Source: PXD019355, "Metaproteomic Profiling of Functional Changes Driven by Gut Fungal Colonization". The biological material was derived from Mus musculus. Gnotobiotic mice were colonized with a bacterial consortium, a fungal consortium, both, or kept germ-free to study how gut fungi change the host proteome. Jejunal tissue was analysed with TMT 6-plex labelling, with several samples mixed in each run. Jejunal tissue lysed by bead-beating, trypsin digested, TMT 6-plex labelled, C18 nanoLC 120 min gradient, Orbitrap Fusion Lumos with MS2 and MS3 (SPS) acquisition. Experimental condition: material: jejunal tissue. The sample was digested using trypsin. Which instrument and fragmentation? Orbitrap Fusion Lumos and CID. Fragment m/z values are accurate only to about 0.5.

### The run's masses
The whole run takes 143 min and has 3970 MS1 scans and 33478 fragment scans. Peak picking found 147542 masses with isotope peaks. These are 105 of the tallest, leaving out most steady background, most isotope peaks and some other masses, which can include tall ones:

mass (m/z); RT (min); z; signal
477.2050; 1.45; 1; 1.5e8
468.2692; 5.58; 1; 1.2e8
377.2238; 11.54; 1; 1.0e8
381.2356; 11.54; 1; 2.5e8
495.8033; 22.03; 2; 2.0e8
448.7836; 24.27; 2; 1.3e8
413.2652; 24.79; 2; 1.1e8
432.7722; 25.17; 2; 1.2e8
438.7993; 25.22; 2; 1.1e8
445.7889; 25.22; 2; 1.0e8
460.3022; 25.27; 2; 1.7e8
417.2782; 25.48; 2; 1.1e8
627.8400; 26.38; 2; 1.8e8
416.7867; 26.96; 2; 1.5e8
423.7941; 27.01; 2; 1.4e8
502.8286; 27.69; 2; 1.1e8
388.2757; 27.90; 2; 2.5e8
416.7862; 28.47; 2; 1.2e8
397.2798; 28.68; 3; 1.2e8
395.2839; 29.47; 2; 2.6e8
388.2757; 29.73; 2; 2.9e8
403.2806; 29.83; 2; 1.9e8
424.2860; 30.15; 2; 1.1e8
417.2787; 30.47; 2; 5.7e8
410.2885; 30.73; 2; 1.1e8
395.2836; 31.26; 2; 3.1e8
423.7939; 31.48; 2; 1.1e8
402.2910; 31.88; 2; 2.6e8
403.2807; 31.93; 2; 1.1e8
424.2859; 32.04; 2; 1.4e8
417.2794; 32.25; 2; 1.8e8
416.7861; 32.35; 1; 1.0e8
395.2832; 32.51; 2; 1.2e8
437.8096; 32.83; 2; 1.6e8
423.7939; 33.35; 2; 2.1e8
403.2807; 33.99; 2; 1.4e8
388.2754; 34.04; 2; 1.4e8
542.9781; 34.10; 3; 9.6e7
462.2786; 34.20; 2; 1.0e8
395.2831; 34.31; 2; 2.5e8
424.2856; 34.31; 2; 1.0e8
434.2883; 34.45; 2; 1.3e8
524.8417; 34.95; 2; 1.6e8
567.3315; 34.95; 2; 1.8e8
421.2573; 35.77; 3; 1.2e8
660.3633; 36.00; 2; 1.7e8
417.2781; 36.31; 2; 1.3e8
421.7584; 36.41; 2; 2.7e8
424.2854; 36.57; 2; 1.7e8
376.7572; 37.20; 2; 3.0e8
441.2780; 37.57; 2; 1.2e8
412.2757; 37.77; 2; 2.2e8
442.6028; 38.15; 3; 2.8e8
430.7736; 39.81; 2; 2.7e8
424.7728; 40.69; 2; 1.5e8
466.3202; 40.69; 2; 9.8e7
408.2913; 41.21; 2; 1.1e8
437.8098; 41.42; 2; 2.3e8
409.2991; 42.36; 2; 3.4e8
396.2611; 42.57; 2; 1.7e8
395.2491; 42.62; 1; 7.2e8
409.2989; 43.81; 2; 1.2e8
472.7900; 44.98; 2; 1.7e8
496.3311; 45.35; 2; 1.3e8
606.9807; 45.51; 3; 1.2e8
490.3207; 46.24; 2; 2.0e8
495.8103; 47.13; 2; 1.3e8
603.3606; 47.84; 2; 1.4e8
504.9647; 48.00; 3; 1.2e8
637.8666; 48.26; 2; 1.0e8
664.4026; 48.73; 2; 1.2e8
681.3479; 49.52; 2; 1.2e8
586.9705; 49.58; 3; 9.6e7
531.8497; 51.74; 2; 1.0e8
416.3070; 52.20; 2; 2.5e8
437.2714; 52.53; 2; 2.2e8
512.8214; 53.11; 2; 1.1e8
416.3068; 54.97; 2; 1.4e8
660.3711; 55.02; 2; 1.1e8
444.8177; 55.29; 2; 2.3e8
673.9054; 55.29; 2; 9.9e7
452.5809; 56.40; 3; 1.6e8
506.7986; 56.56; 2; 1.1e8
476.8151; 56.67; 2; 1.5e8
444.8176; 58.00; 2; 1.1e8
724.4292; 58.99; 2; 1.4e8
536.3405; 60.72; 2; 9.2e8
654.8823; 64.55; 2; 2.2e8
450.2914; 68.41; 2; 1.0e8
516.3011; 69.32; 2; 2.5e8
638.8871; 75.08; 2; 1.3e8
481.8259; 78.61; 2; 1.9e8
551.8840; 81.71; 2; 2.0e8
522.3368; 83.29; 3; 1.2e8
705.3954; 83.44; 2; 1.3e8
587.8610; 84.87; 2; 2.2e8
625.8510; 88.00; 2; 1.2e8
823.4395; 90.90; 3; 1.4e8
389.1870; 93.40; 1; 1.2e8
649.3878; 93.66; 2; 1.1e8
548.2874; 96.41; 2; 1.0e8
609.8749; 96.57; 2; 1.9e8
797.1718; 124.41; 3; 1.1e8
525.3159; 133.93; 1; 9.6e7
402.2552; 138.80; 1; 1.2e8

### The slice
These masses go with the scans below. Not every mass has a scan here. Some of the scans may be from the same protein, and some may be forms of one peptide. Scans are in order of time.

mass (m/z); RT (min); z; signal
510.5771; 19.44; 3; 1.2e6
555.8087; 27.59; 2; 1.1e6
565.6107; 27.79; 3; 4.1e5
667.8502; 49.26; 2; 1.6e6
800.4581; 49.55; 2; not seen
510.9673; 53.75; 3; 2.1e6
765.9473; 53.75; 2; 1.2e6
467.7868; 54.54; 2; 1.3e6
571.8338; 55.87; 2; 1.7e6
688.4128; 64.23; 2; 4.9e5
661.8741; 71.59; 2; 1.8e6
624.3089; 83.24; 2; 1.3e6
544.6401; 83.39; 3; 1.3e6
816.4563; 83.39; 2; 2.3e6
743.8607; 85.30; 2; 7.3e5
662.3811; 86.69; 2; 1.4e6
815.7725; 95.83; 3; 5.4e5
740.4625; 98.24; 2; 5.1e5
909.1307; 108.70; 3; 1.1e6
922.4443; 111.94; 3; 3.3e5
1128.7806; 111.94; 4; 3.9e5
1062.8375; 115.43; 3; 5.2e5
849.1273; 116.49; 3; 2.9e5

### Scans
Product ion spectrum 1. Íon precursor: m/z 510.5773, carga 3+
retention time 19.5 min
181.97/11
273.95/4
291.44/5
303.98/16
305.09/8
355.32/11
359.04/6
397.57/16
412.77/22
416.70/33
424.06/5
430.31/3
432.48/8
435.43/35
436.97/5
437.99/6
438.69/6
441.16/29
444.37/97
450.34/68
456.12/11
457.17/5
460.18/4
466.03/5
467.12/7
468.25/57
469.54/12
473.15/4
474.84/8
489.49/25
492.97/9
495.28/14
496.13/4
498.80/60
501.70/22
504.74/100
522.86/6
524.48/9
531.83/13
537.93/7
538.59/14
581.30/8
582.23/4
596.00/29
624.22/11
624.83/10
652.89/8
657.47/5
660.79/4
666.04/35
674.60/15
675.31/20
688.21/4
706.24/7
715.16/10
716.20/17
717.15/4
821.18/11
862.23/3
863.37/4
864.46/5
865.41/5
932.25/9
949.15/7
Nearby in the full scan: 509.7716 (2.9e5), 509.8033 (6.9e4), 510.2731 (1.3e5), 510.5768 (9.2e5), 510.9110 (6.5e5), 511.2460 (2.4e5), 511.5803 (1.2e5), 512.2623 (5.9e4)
Peak assignments:
y1 181.97
y6 706.24
y7 821.18
y9^2 531.83
b2 468.25
b3 581.30
b4^2 355.32
b5^2 412.77
b7^2 538.59
b8^2 596.00
b9^2 624.22
b9^3 416.70
b10^2 675.31
b10-H2O^2 666.04
b10^3 or b2-H2O 450.34
precursor-H2O^3 504.74
Shortlist:
1. (+229.16)-THIQDNHDGTY (very high)
Protein: Filamin-A (Flna, Q8BTM8)

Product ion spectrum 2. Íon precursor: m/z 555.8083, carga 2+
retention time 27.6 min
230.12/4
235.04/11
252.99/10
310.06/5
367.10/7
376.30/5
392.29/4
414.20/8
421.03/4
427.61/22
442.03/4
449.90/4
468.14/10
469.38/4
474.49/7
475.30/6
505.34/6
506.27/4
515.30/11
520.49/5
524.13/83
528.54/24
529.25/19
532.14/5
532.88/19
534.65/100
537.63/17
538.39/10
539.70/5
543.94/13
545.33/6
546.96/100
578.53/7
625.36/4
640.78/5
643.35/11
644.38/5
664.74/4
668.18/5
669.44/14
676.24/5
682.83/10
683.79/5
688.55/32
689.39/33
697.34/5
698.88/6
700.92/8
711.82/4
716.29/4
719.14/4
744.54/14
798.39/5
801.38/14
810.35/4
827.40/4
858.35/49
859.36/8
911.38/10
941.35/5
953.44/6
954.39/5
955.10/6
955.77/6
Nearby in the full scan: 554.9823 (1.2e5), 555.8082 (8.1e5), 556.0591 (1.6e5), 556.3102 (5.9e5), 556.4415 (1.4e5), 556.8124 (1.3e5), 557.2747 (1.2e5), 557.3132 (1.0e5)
Peak assignments:
y2 252.99
y3 310.06
y4 367.10
y5 468.14
y7 697.34
y8 810.35
b2 414.20
b3 515.30
b4 643.35
b6 801.38
b7 858.35
y2-H2O 235.04
b4-H2O 625.36
precursor-H2O^2 546.96
b4 13C 644.38
b7 13C 859.36
Shortlist:
1. (+229.16)-ALTQTGGPH (very high)
Protein: Filamin-A (Flna, Q8BTM8)

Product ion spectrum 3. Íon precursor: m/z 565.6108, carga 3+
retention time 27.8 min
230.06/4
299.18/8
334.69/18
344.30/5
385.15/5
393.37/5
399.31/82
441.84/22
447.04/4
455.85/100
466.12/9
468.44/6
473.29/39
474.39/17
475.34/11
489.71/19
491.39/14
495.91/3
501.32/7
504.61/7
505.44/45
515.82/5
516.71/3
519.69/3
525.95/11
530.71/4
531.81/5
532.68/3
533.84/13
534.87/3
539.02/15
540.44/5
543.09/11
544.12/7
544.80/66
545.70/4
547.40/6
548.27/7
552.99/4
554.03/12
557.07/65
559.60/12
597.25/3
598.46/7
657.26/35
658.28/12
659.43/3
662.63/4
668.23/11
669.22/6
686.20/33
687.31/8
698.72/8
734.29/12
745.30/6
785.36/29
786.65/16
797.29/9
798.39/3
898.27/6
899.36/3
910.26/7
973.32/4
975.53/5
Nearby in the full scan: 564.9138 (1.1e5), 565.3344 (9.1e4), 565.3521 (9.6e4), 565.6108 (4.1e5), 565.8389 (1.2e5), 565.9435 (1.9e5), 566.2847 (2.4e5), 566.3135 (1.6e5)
Peak assignments:
y5 557.07
y6 686.20
y7 785.36
y7^2 393.37
y8 898.27
b3 597.25
b4 668.23
b5 797.29
b5^2 399.31
b6 910.26
b6^2 455.85
b7^2 505.44
b9^2 598.46
b12^3 525.95
y5-H2O 539.02
b4^2 or y6-H2O^2 334.69
precursor-H2O^3 559.60
y6 13C 687.31
b5 13C 798.39
y8 13C 899.36
Shortlist:
1. (+229.16)-THEAEIVEGENHT (very high)
Protein: Filamin-A (Flna, Q8BTM8)

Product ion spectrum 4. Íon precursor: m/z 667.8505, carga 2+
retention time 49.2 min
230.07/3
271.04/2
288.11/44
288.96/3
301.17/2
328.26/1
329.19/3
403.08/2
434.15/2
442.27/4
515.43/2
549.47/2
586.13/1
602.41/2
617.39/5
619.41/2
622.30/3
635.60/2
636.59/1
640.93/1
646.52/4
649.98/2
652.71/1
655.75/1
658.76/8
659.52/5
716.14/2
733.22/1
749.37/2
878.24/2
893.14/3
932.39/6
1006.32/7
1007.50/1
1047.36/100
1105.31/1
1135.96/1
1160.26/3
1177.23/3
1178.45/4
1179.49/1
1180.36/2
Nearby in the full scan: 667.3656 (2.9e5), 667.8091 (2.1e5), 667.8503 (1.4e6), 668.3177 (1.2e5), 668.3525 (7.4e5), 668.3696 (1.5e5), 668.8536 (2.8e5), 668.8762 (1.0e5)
Peak assignments:
y2 288.11
y3 403.08
y7 893.14
y8 1006.32
b1 329.19
b2 442.27
b6 932.39
b7 1047.36
b8 1160.26
y2-NH3 271.04
precursor-H2O^2 658.76
y8 13C 1007.50
Shortlist:
1. (+229.16)-VLC(+57.02)NSEDIR (very high)
Protein: Filamin-A (Flna, Q8BTM8)

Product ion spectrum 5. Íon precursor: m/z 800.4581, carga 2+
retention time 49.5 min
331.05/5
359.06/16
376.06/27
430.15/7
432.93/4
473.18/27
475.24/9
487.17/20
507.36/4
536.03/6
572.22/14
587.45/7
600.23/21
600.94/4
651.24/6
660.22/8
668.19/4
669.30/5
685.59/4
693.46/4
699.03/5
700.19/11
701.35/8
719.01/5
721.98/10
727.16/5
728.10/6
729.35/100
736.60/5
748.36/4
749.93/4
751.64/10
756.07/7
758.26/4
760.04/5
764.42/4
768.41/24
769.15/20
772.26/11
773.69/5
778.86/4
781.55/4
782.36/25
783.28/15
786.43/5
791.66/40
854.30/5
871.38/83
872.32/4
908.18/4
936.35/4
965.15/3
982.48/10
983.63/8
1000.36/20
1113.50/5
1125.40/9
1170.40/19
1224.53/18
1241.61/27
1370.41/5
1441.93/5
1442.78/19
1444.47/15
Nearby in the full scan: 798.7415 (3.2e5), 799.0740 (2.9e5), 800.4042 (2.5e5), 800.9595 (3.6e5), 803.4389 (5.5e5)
Peak assignments:
y1 376.06
y2 475.24
y4 660.22
y6 871.38
y7 1000.36
y8 1113.50
y10 1241.61
b1 359.06
b2 430.15
b3 487.17
b4 600.23
b5 729.35
b9 1125.40
b10 1224.53
y6-NH3 854.30
y7-H2O 982.48
a1 331.05
a4 572.22
precursor-H2O^2 791.66
y6 13C 872.32
y7-H2O 13C 983.63
Shortlist:
1. (+229.16)-EAGIEPNGQVK(+229.16) (very high)
Protein: Calmodulin-like protein 4 (Calml4, Q91WQ9)

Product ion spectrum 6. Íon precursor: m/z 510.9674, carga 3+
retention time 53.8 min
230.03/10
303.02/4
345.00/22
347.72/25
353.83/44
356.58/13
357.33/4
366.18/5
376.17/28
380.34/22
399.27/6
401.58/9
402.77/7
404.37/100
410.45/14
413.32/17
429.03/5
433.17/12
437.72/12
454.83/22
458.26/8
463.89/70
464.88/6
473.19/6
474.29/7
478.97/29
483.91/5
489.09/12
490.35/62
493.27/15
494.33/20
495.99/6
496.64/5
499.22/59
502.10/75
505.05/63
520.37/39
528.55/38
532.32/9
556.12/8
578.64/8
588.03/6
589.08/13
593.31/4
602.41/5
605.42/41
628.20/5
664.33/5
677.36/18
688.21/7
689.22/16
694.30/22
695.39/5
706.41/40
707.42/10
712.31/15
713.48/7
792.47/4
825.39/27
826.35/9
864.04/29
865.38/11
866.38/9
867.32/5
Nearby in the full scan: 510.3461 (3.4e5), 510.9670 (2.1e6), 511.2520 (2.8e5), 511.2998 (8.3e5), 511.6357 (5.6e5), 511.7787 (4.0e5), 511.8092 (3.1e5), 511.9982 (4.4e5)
Peak assignments:
y1 376.17
y2 490.35
y3 605.42
y4 706.41
y4^2 353.83
y5^2 410.45
y7^2 502.10
b3 528.55
b5 712.31
b5^2 356.58
b6 825.39
b6^2 413.32
b7^2 463.89
b5-H2O^2 347.72
b6-H2O^2 404.37
b7-H2O^2 454.83
precursor-H2O^3 505.05
y4 13C 707.42
b5 13C 713.48
b6 13C 826.35
Shortlist:
1. (+229.16)-VAQPSITDNK(+229.16) (very high)
Protein: Filamin-A (Flna, Q8BTM8)

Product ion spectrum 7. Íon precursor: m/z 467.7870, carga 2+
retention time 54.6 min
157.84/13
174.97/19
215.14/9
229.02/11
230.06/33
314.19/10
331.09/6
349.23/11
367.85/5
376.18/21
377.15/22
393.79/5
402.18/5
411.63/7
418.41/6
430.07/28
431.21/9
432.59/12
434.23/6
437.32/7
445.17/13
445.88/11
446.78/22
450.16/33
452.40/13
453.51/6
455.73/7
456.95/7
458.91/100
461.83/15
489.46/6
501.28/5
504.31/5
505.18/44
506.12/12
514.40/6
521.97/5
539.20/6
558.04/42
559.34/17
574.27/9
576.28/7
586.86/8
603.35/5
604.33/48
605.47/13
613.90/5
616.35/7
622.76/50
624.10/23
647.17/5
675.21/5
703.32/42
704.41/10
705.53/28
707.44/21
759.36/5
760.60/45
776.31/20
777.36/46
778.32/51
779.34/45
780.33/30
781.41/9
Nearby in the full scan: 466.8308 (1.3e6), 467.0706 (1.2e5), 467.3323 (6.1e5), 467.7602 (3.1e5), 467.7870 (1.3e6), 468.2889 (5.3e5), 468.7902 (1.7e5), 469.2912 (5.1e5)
Peak assignments:
y1 174.97
y3 331.09
y4 430.07
y5 501.28
y6 558.04
b1 377.15
b2 434.23
b3 505.18
b4 604.33
b5 703.32
a1 349.23
a4 576.28
precursor-H2O^2 458.91
y4 13C 431.21
b3 13C 506.12
b4 13C 605.47
b5 13C 704.41
Shortlist:
1. (+229.16)-FGAVVGR (very high)
Protein: Galactose mutarotase (Galm, Q8K157)

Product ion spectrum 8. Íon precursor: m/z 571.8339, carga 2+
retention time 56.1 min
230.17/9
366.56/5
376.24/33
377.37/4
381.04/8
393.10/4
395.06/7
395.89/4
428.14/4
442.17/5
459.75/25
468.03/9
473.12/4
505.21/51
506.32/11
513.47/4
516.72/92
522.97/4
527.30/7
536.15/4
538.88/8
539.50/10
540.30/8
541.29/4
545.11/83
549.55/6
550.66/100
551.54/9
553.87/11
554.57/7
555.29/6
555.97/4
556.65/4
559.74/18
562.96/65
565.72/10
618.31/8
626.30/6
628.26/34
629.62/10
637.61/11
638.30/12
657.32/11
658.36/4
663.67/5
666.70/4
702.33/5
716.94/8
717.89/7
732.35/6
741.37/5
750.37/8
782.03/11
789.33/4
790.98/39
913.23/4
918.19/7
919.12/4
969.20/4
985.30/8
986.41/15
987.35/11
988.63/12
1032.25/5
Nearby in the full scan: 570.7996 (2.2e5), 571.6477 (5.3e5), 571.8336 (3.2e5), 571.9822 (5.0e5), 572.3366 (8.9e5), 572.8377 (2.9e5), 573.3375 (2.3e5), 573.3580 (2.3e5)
Peak assignments: none
Shortlist: no reliable match

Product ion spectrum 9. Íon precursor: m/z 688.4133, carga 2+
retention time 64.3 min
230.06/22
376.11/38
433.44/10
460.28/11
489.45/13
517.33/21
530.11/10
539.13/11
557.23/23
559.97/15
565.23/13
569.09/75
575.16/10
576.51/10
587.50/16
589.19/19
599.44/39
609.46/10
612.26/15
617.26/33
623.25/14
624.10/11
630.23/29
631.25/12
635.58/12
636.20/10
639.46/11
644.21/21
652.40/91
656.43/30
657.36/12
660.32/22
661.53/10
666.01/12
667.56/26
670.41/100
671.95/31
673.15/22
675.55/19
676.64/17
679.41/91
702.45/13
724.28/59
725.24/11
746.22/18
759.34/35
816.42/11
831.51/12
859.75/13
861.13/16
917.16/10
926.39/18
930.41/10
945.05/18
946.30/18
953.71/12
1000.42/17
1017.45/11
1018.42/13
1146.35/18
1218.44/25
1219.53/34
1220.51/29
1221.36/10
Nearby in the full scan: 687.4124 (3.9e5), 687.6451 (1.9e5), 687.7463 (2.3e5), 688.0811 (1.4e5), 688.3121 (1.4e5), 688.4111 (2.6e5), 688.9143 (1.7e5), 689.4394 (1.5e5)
Peak assignments:
y1 376.11
y4 617.26
y5 746.22
y7 946.30
b3 517.33
b4 630.23
b5 759.34
b6 816.42
b8 1000.42
b4-H2O 612.26
precursor-H2O^2 679.41
b4 13C 631.25
Shortlist:
1. (+229.16)-SLSIEGPSK(+229.16) (very high)
Protein: Filamin-A (Flna, Q8BTM8)

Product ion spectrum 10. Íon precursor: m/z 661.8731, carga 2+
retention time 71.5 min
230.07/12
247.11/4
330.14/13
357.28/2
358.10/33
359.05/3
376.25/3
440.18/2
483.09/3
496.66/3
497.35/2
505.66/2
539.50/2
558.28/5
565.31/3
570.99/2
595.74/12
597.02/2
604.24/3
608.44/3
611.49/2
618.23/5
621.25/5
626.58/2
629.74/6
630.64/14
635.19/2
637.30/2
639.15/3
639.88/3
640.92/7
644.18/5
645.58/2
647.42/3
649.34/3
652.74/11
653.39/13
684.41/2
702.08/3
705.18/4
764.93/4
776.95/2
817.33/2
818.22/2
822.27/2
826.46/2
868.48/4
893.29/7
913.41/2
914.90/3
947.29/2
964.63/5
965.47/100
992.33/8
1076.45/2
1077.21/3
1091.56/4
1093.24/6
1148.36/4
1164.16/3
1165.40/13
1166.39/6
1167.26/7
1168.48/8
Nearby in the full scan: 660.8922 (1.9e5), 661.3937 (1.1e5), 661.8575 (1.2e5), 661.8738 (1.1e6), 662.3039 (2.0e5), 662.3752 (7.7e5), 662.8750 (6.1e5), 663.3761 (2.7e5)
Relative to scan 7, the neutral mass is about 388.17 Da heavier. The peaks in common include that scan's y6. Moved by the same mass: scan 7's b2 to 822.27 (b5 here), b3 to 893.29 (b6 here), b4 to 992.33 (b7 here), b5 to 1091.56 (b8 here).
Peak assignments:
y6 558.28
y7 705.18
y8 868.48
y9 965.47
b1 358.10
b3 618.23
b5 822.27
b6 893.29
b7 992.33
b8 1091.56
a1 330.14
precursor-H2O^2 652.74
b1 13C 359.05
Shortlist:
1. (+229.16)-QPYFGAVVGR (very high)
Protein: Galactose mutarotase (Galm, Q8K157)

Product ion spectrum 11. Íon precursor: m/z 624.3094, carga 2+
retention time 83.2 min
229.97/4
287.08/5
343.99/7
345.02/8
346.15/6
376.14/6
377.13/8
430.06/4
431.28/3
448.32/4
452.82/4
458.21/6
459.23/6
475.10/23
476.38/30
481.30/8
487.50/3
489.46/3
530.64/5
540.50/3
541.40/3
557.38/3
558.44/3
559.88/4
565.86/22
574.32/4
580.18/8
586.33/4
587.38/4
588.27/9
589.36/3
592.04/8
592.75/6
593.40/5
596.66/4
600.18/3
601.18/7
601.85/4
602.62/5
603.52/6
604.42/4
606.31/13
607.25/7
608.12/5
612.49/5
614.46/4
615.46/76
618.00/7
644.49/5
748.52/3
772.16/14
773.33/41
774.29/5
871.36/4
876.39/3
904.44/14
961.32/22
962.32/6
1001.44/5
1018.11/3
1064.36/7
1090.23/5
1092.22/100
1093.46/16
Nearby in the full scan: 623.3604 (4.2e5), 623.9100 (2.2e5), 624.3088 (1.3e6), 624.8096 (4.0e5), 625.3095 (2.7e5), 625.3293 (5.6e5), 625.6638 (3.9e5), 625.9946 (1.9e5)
Peak assignments:
y2 287.08
y3 343.99
y4 475.10
y7 772.16
y8 871.36
b1 377.13
b2 476.38
b4 644.49
b5 773.33
b6 904.44
b7 961.32
b8 1092.22
b2-H2O 458.21
a2 448.32
precursor-H2O^2 615.46
b5 13C 774.29
b7 13C 962.32
Shortlist:
1. (+229.16)-FVPAEMGMH (very high)
Protein: Filamin-A (Flna, Q8BTM8)

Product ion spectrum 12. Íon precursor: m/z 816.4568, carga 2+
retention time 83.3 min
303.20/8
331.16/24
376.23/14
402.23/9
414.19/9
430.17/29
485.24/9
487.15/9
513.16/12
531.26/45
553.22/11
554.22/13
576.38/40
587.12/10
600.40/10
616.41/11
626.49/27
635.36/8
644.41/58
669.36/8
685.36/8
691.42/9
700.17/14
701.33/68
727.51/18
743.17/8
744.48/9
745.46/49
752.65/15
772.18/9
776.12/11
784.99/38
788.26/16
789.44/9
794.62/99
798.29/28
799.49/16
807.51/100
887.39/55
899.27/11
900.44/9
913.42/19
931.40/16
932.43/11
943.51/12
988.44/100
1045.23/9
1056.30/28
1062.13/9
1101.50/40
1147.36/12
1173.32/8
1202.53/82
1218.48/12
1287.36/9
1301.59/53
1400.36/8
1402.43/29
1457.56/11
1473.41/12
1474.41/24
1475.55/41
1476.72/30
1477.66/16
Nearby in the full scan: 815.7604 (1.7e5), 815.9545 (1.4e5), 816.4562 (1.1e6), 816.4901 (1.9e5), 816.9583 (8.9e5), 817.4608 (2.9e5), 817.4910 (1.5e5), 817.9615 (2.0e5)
Peak assignments:
y7 701.33
y8 887.39
y9 988.44
y10 1101.50
y11 1202.53
y12 1301.59
b1 331.16
b2 430.17
b3 531.26
b4 644.41
b5 745.46
b6 931.40
b6-H2O 913.42
a1 303.20
a2 402.23
a4 616.41
precursor-H2O^2 807.51
b6 13C 932.43
Shortlist:
1. (+229.16)-TVTITWGGQNIGR (very high)
Protein: Filamin-A (Flna, Q8BTM8)

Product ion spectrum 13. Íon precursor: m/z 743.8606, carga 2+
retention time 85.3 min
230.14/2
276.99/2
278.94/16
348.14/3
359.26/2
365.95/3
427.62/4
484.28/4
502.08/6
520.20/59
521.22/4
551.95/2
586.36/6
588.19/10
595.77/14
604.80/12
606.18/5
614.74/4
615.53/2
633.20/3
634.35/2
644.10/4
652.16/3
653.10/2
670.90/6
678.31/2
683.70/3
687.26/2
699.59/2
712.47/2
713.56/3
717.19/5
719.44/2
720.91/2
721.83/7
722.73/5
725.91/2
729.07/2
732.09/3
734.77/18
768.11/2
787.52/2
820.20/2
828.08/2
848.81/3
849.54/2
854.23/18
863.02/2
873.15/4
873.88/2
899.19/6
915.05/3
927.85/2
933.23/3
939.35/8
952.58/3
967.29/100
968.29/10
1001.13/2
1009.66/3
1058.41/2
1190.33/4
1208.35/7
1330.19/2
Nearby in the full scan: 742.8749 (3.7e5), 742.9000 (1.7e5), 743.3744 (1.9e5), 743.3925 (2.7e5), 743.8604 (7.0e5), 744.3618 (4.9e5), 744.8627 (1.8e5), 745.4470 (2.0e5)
Peak assignments:
y2 278.94
y3 365.95
y5 520.20
y6 633.20
y8 899.19
b3 588.19
b4 717.19
b5 854.23
b6 967.29
b9 1208.35
b9^2 604.80
y5-H2O 502.08
b9-H2O 1190.33
b9-H2O^2 595.77
a6 939.35
precursor-H2O^2 734.77
y5 13C 521.22
b6 13C 968.29
Shortlist:
1. (+229.16)-WGDEHIPGSPY (very high)
Protein: Filamin-A (Flna, Q8BTM8)

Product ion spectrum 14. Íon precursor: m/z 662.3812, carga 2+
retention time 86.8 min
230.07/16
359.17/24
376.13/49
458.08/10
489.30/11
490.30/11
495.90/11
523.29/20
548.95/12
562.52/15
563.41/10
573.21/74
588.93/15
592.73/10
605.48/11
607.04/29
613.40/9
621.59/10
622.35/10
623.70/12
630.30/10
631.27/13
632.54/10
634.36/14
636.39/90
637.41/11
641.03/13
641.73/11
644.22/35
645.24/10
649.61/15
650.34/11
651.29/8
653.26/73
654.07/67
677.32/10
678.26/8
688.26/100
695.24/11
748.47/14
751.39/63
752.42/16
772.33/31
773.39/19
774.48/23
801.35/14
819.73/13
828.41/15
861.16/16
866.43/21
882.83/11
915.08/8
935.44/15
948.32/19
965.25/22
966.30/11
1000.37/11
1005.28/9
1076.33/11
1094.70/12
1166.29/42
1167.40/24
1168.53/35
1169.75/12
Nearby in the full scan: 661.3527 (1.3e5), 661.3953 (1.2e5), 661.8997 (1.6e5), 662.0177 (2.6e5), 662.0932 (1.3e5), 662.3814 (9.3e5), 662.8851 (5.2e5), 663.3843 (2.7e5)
Peak assignments:
y1 376.13
y2 523.29
y3 636.39
y4 751.39
y5 866.43
b1 359.17
b2 458.08
b3 573.21
b4 688.26
b5 801.35
precursor-H2O^2 653.26
y3 13C 637.41
y4 13C 752.42
Shortlist:
1. (+229.16)-EVDDLFK(+229.16) (very high)
Protein: Calmodulin-like protein 4 (Calml4, Q91WQ9)

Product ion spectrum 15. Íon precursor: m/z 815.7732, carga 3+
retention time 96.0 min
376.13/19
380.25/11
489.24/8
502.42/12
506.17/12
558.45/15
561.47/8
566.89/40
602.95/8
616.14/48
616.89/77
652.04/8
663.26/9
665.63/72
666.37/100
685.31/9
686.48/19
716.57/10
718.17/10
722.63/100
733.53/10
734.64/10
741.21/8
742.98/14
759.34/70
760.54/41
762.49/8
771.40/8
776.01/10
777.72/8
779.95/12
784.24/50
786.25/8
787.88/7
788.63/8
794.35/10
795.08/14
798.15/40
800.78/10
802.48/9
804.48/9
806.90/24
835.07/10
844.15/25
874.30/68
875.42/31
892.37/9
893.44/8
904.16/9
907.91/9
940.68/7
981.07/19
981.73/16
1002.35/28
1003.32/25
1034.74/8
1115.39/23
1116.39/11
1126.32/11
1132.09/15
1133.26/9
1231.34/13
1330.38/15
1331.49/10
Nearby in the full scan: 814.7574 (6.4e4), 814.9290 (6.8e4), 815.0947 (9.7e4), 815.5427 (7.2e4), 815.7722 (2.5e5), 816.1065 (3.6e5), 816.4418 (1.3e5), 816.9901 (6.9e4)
Peak assignments:
y1 376.13
y5 759.34
y5^2 380.25
y6 874.30
y7 1002.35
y8 1115.39
y12^2 771.40
b6 718.17
b8 904.16
b10^2 566.89
b11 1231.34
b11^2 616.14
b12 1330.38
b12^2 665.63
b13^2 722.63
b14^2 786.25
b16^2 892.37
y5-H2O 741.21
y6 13C 875.42
y8 13C 1116.39
b12 13C 1331.49
Shortlist:
1. (+229.16)-TAGAGMGEVEVVIQDPTGQK(+229.16) (very high)
Protein: Filamin-A (Flna, Q8BTM8)

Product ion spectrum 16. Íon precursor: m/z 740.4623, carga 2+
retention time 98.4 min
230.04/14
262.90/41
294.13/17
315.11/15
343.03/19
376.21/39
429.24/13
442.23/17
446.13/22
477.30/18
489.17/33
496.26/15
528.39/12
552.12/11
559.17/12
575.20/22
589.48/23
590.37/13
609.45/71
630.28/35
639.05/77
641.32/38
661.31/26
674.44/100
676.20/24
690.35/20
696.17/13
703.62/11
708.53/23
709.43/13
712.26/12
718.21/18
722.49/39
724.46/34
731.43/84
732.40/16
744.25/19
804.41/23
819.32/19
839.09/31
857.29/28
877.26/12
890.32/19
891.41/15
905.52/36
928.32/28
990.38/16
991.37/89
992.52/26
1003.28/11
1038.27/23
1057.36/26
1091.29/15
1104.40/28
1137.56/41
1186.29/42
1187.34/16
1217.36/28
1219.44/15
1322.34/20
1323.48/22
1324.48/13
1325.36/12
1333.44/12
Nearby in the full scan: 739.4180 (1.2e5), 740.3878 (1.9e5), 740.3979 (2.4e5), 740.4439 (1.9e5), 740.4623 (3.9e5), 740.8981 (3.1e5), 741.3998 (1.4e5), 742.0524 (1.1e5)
Peak assignments:
y1 376.21
y2 477.30
y4 661.31
y6 891.41
y6^2 446.13
y8 1137.56
b1 343.03
b2 442.23
b4 690.35
b5 819.32
b6 890.32
a1 315.11
precursor-H2O^2 731.43
Shortlist:
1. (+229.16)-IVFTEAITK(+229.16) (very high)
Protein: Sodium-dependent neutral amino acid transporter B(0)AT1 (Slc6a19, Q9D687)

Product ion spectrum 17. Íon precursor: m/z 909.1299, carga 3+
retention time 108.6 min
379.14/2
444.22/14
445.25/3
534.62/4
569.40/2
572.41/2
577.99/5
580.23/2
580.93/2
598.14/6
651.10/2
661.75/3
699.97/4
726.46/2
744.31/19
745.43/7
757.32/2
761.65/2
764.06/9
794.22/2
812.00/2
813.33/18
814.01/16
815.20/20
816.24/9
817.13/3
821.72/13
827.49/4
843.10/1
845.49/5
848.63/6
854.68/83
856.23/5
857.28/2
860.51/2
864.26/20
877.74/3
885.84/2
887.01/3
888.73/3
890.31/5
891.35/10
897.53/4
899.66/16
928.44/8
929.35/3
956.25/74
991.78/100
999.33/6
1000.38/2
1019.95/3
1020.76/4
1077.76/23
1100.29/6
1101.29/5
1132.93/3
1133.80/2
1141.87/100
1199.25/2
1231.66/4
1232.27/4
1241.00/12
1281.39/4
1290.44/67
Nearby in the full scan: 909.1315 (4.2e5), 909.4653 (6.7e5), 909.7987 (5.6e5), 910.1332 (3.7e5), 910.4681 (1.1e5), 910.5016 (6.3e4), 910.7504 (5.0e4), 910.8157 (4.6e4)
Peak assignments:
y4 444.22
y7 744.31
y8 815.20
y9 928.44
y10 999.33
y11 1100.29
b5^2 379.14
b6 856.23
b12^2 764.06
b13^2 813.33
b14^2 864.26
b15^2 899.66
b16^2 956.25
b17^2 991.78
b18^2 1019.95
b19^2 1077.76
b20^2 1141.87
b22^2 1241.00
b23^2 1290.44
b14-H2O^2 854.68
y4 13C 445.25
y7 13C 745.43
y8 13C 816.24
b6 13C 857.28
y9 13C 929.35
y10 13C 1000.38
y11 13C 1101.29
Shortlist:
1. (+229.16)-FGGEHVPNSPFQVTALAGDQPTVQ (very high)
Protein: Filamin-A (Flna, Q8BTM8)

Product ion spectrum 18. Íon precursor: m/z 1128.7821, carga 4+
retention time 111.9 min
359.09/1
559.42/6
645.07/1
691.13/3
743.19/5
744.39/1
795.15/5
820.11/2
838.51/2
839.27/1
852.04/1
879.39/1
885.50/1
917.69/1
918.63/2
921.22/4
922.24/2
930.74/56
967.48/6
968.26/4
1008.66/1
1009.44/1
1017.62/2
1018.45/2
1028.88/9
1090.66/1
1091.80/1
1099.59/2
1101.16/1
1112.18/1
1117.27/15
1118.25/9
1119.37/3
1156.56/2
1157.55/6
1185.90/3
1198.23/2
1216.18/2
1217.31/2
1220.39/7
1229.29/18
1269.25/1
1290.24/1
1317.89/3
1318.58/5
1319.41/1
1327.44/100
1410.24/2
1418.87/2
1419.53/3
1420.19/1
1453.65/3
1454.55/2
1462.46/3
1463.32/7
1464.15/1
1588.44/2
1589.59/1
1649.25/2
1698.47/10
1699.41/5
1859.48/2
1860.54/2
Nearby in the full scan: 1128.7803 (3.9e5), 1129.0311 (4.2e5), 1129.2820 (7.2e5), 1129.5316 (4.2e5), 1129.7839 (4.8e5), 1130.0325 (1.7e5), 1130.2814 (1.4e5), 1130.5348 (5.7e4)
Peak assignments:
y6 691.13
y8 921.22
y10 1117.27
y10^2 559.42
y14 1588.44
y17^2 930.74
y19^2 1028.88
b15^2 967.48
b19^2 1185.90
b20^2 1229.29
b22^2 1327.44
b24^2 1419.53
b25^2 1462.46
b29^2 1698.47
b24-H2O^2 1410.24
b25-H2O^2 1453.65
y8 13C 922.24
y10 13C 1118.25
y14 13C 1589.59
Shortlist:
1. (+229.16)-VEYTPYEEGVHSVDVTYDGSPVPSSPFQVPVTEGC(+57.02)DPSR (high)
Protein: Filamin-A (Flna, Q8BTM8)

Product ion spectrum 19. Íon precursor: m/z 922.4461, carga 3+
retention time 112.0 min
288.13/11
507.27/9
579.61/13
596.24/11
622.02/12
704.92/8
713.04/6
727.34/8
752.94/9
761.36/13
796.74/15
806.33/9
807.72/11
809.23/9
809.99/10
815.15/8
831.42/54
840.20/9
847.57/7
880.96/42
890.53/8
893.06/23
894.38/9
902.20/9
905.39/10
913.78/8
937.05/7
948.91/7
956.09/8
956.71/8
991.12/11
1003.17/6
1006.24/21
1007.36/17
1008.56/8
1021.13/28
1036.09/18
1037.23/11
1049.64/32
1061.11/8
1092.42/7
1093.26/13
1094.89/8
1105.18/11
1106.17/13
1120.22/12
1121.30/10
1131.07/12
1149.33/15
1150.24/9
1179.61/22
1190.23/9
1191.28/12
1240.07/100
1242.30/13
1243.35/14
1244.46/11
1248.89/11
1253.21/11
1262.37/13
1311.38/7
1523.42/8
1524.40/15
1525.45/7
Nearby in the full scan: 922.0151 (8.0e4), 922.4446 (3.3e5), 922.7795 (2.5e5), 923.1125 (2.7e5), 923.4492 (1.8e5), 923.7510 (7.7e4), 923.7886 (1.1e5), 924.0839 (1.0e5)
Compared with scan 4, this peptide measures about 1430.63 Da heavier. Recurring here: that scan's y2, y7 and y8.
Peak assignments:
y2 288.13
y7 893.06
y8 1006.24
y9 1105.18
y10 1242.30
y10^2 622.02
b7 1061.11
b8 1190.23
b10^2 713.04
b11 1523.42
b14^2 937.05
y8 13C 1007.36
Shortlist:
1. (+229.16)-YWPQEAGEYAVHVLC(+57.02)NSEDIR (high)
Protein: Filamin-A (Flna, Q8BTM8)

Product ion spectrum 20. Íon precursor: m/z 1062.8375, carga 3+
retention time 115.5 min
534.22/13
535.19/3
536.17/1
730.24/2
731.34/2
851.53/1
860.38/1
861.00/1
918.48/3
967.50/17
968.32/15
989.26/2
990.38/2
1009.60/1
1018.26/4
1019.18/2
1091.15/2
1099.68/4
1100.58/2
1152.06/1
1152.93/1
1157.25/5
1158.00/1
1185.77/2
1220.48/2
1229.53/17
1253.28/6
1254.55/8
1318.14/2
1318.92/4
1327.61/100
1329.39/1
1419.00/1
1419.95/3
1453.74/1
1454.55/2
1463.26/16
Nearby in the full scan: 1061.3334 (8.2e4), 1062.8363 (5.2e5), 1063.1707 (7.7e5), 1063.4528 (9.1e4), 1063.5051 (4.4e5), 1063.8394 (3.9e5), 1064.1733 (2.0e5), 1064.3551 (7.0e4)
Relative to scan 18, this peptide measures about 1325.61 Da lighter. The peaks in common include that scan's b15^2, b20^2 and b22^2.
Peak assignments:
y5 534.22
y7 730.24
y12 1253.28
b15^2 967.50
b16^2 1018.26
b17^2 1099.68
b18^2 1157.25
b20^2 1229.53
b22^2 1327.61
y5 13C 535.19
Shortlist:
1. (+229.16)-VEYTPYEEGVHSVDVTYDGSPVPSSPF (high)
Protein: Filamin-A (Flna, Q8BTM8)

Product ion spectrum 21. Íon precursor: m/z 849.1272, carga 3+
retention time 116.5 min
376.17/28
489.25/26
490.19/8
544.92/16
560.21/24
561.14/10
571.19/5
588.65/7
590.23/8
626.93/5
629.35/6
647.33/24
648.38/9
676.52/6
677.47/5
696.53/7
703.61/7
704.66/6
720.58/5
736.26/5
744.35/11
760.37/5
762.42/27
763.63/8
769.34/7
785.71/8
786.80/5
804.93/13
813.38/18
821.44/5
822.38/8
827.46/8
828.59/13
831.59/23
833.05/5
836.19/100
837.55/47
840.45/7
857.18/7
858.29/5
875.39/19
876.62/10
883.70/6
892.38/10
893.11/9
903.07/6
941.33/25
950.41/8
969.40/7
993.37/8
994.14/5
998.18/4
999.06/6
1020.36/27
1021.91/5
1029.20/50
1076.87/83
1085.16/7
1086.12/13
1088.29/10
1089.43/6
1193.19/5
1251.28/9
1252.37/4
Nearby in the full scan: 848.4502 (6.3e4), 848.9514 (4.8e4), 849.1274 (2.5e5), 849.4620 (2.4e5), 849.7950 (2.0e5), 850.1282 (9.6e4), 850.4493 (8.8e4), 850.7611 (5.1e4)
Peak assignments:
y1 376.17
y2 489.25
y3 590.23
y4 647.33
y6 875.39
y16^2 993.37
b3 560.21
b6 813.38
b7 941.33
b8^2 544.92
b13^2 836.19
b14^2 892.38
b15^2 950.41
b17^2 1029.20
y5-H2O 744.35
b16-H2O^2 969.40
b18-H2O^2 1076.87
y5 or b12^2 762.42
b17-H2O^2 or b17-NH3^2 1020.36
y2 13C 490.19
b3 13C 561.14
y4 13C 648.38
Shortlist:
1. (+229.16)-TTQPGVQFYTGNFLDGTLK(+229.16) (very high)
Protein: Galactose mutarotase (Galm, Q8K157)

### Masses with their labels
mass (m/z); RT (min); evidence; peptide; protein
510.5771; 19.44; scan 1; (+229.16)-THIQDNHDGTY; Flna
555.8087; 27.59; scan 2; (+229.16)-ALTQTGGPH; Flna
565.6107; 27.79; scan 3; (+229.16)-THEAEIVEGENHT; Flna
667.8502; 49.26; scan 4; (+229.16)-VLC(+57.02)NSEDIR; Flna
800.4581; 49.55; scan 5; (+229.16)-EAGIEPNGQVK(+229.16); Calml4
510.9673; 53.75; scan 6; (+229.16)-VAQPSITDNK(+229.16); Flna
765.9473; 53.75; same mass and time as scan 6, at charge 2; (+229.16)-VAQPSITDNK(+229.16); Flna
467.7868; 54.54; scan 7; (+229.16)-FGAVVGR; Galm
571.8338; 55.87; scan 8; unassigned; -
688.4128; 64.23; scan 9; (+229.16)-SLSIEGPSK(+229.16); Flna
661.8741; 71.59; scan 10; (+229.16)-QPYFGAVVGR; Galm
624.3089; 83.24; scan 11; (+229.16)-FVPAEMGMH; Flna
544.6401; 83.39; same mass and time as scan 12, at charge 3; (+229.16)-TVTITWGGQNIGR; Flna
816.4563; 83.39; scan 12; (+229.16)-TVTITWGGQNIGR; Flna
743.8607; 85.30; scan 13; (+229.16)-WGDEHIPGSPY; Flna
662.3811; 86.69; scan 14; (+229.16)-EVDDLFK(+229.16); Calml4
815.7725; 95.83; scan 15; (+229.16)-TAGAGMGEVEVVIQDPTGQK(+229.16); Flna
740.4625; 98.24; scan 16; (+229.16)-IVFTEAITK(+229.16); Slc6a19
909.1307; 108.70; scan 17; (+229.16)-FGGEHVPNSPFQVTALAGDQPTVQ; Flna
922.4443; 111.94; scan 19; (+229.16)-YWPQEAGEYAVHVLC(+57.02)NSEDIR; Flna
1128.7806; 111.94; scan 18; (+229.16)-VEYTPYEEGVHSVDVTYDGSPVPSSPFQVPVTEGC(+57.02)DPSR; Flna
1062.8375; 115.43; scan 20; (+229.16)-VEYTPYEEGVHSVDVTYDGSPVPSSPF; Flna
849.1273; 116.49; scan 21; (+229.16)-TTQPGVQFYTGNFLDGTLK(+229.16); Galm

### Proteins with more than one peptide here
- Scans 1, 2, 3, 4, 6, 9, 11, 12, 13, 15, 17, 18, 19 and 20: 14 peptides of Filamin-A (Flna, Q8BTM8). These scans cover residues 408-427, 551-563, 635-655, 1284-1292, 1319-1357, 1594-1604, 1726-1749, 1815-1824, 2081-2089, 2185-2197, 2202-2210 and 2632-2642 of its 2647 residues.
- Scans 5 and 14: 2 peptides of Calmodulin-like protein 4 (Calml4, Q91WQ9). These scans cover residues 121-138 of its 153 residues.
- Scans 7, 10 and 21: 3 peptides of Galactose mutarotase (Galm, Q8K157). These scans cover residues 69-78 and 273-291 of its 342 residues.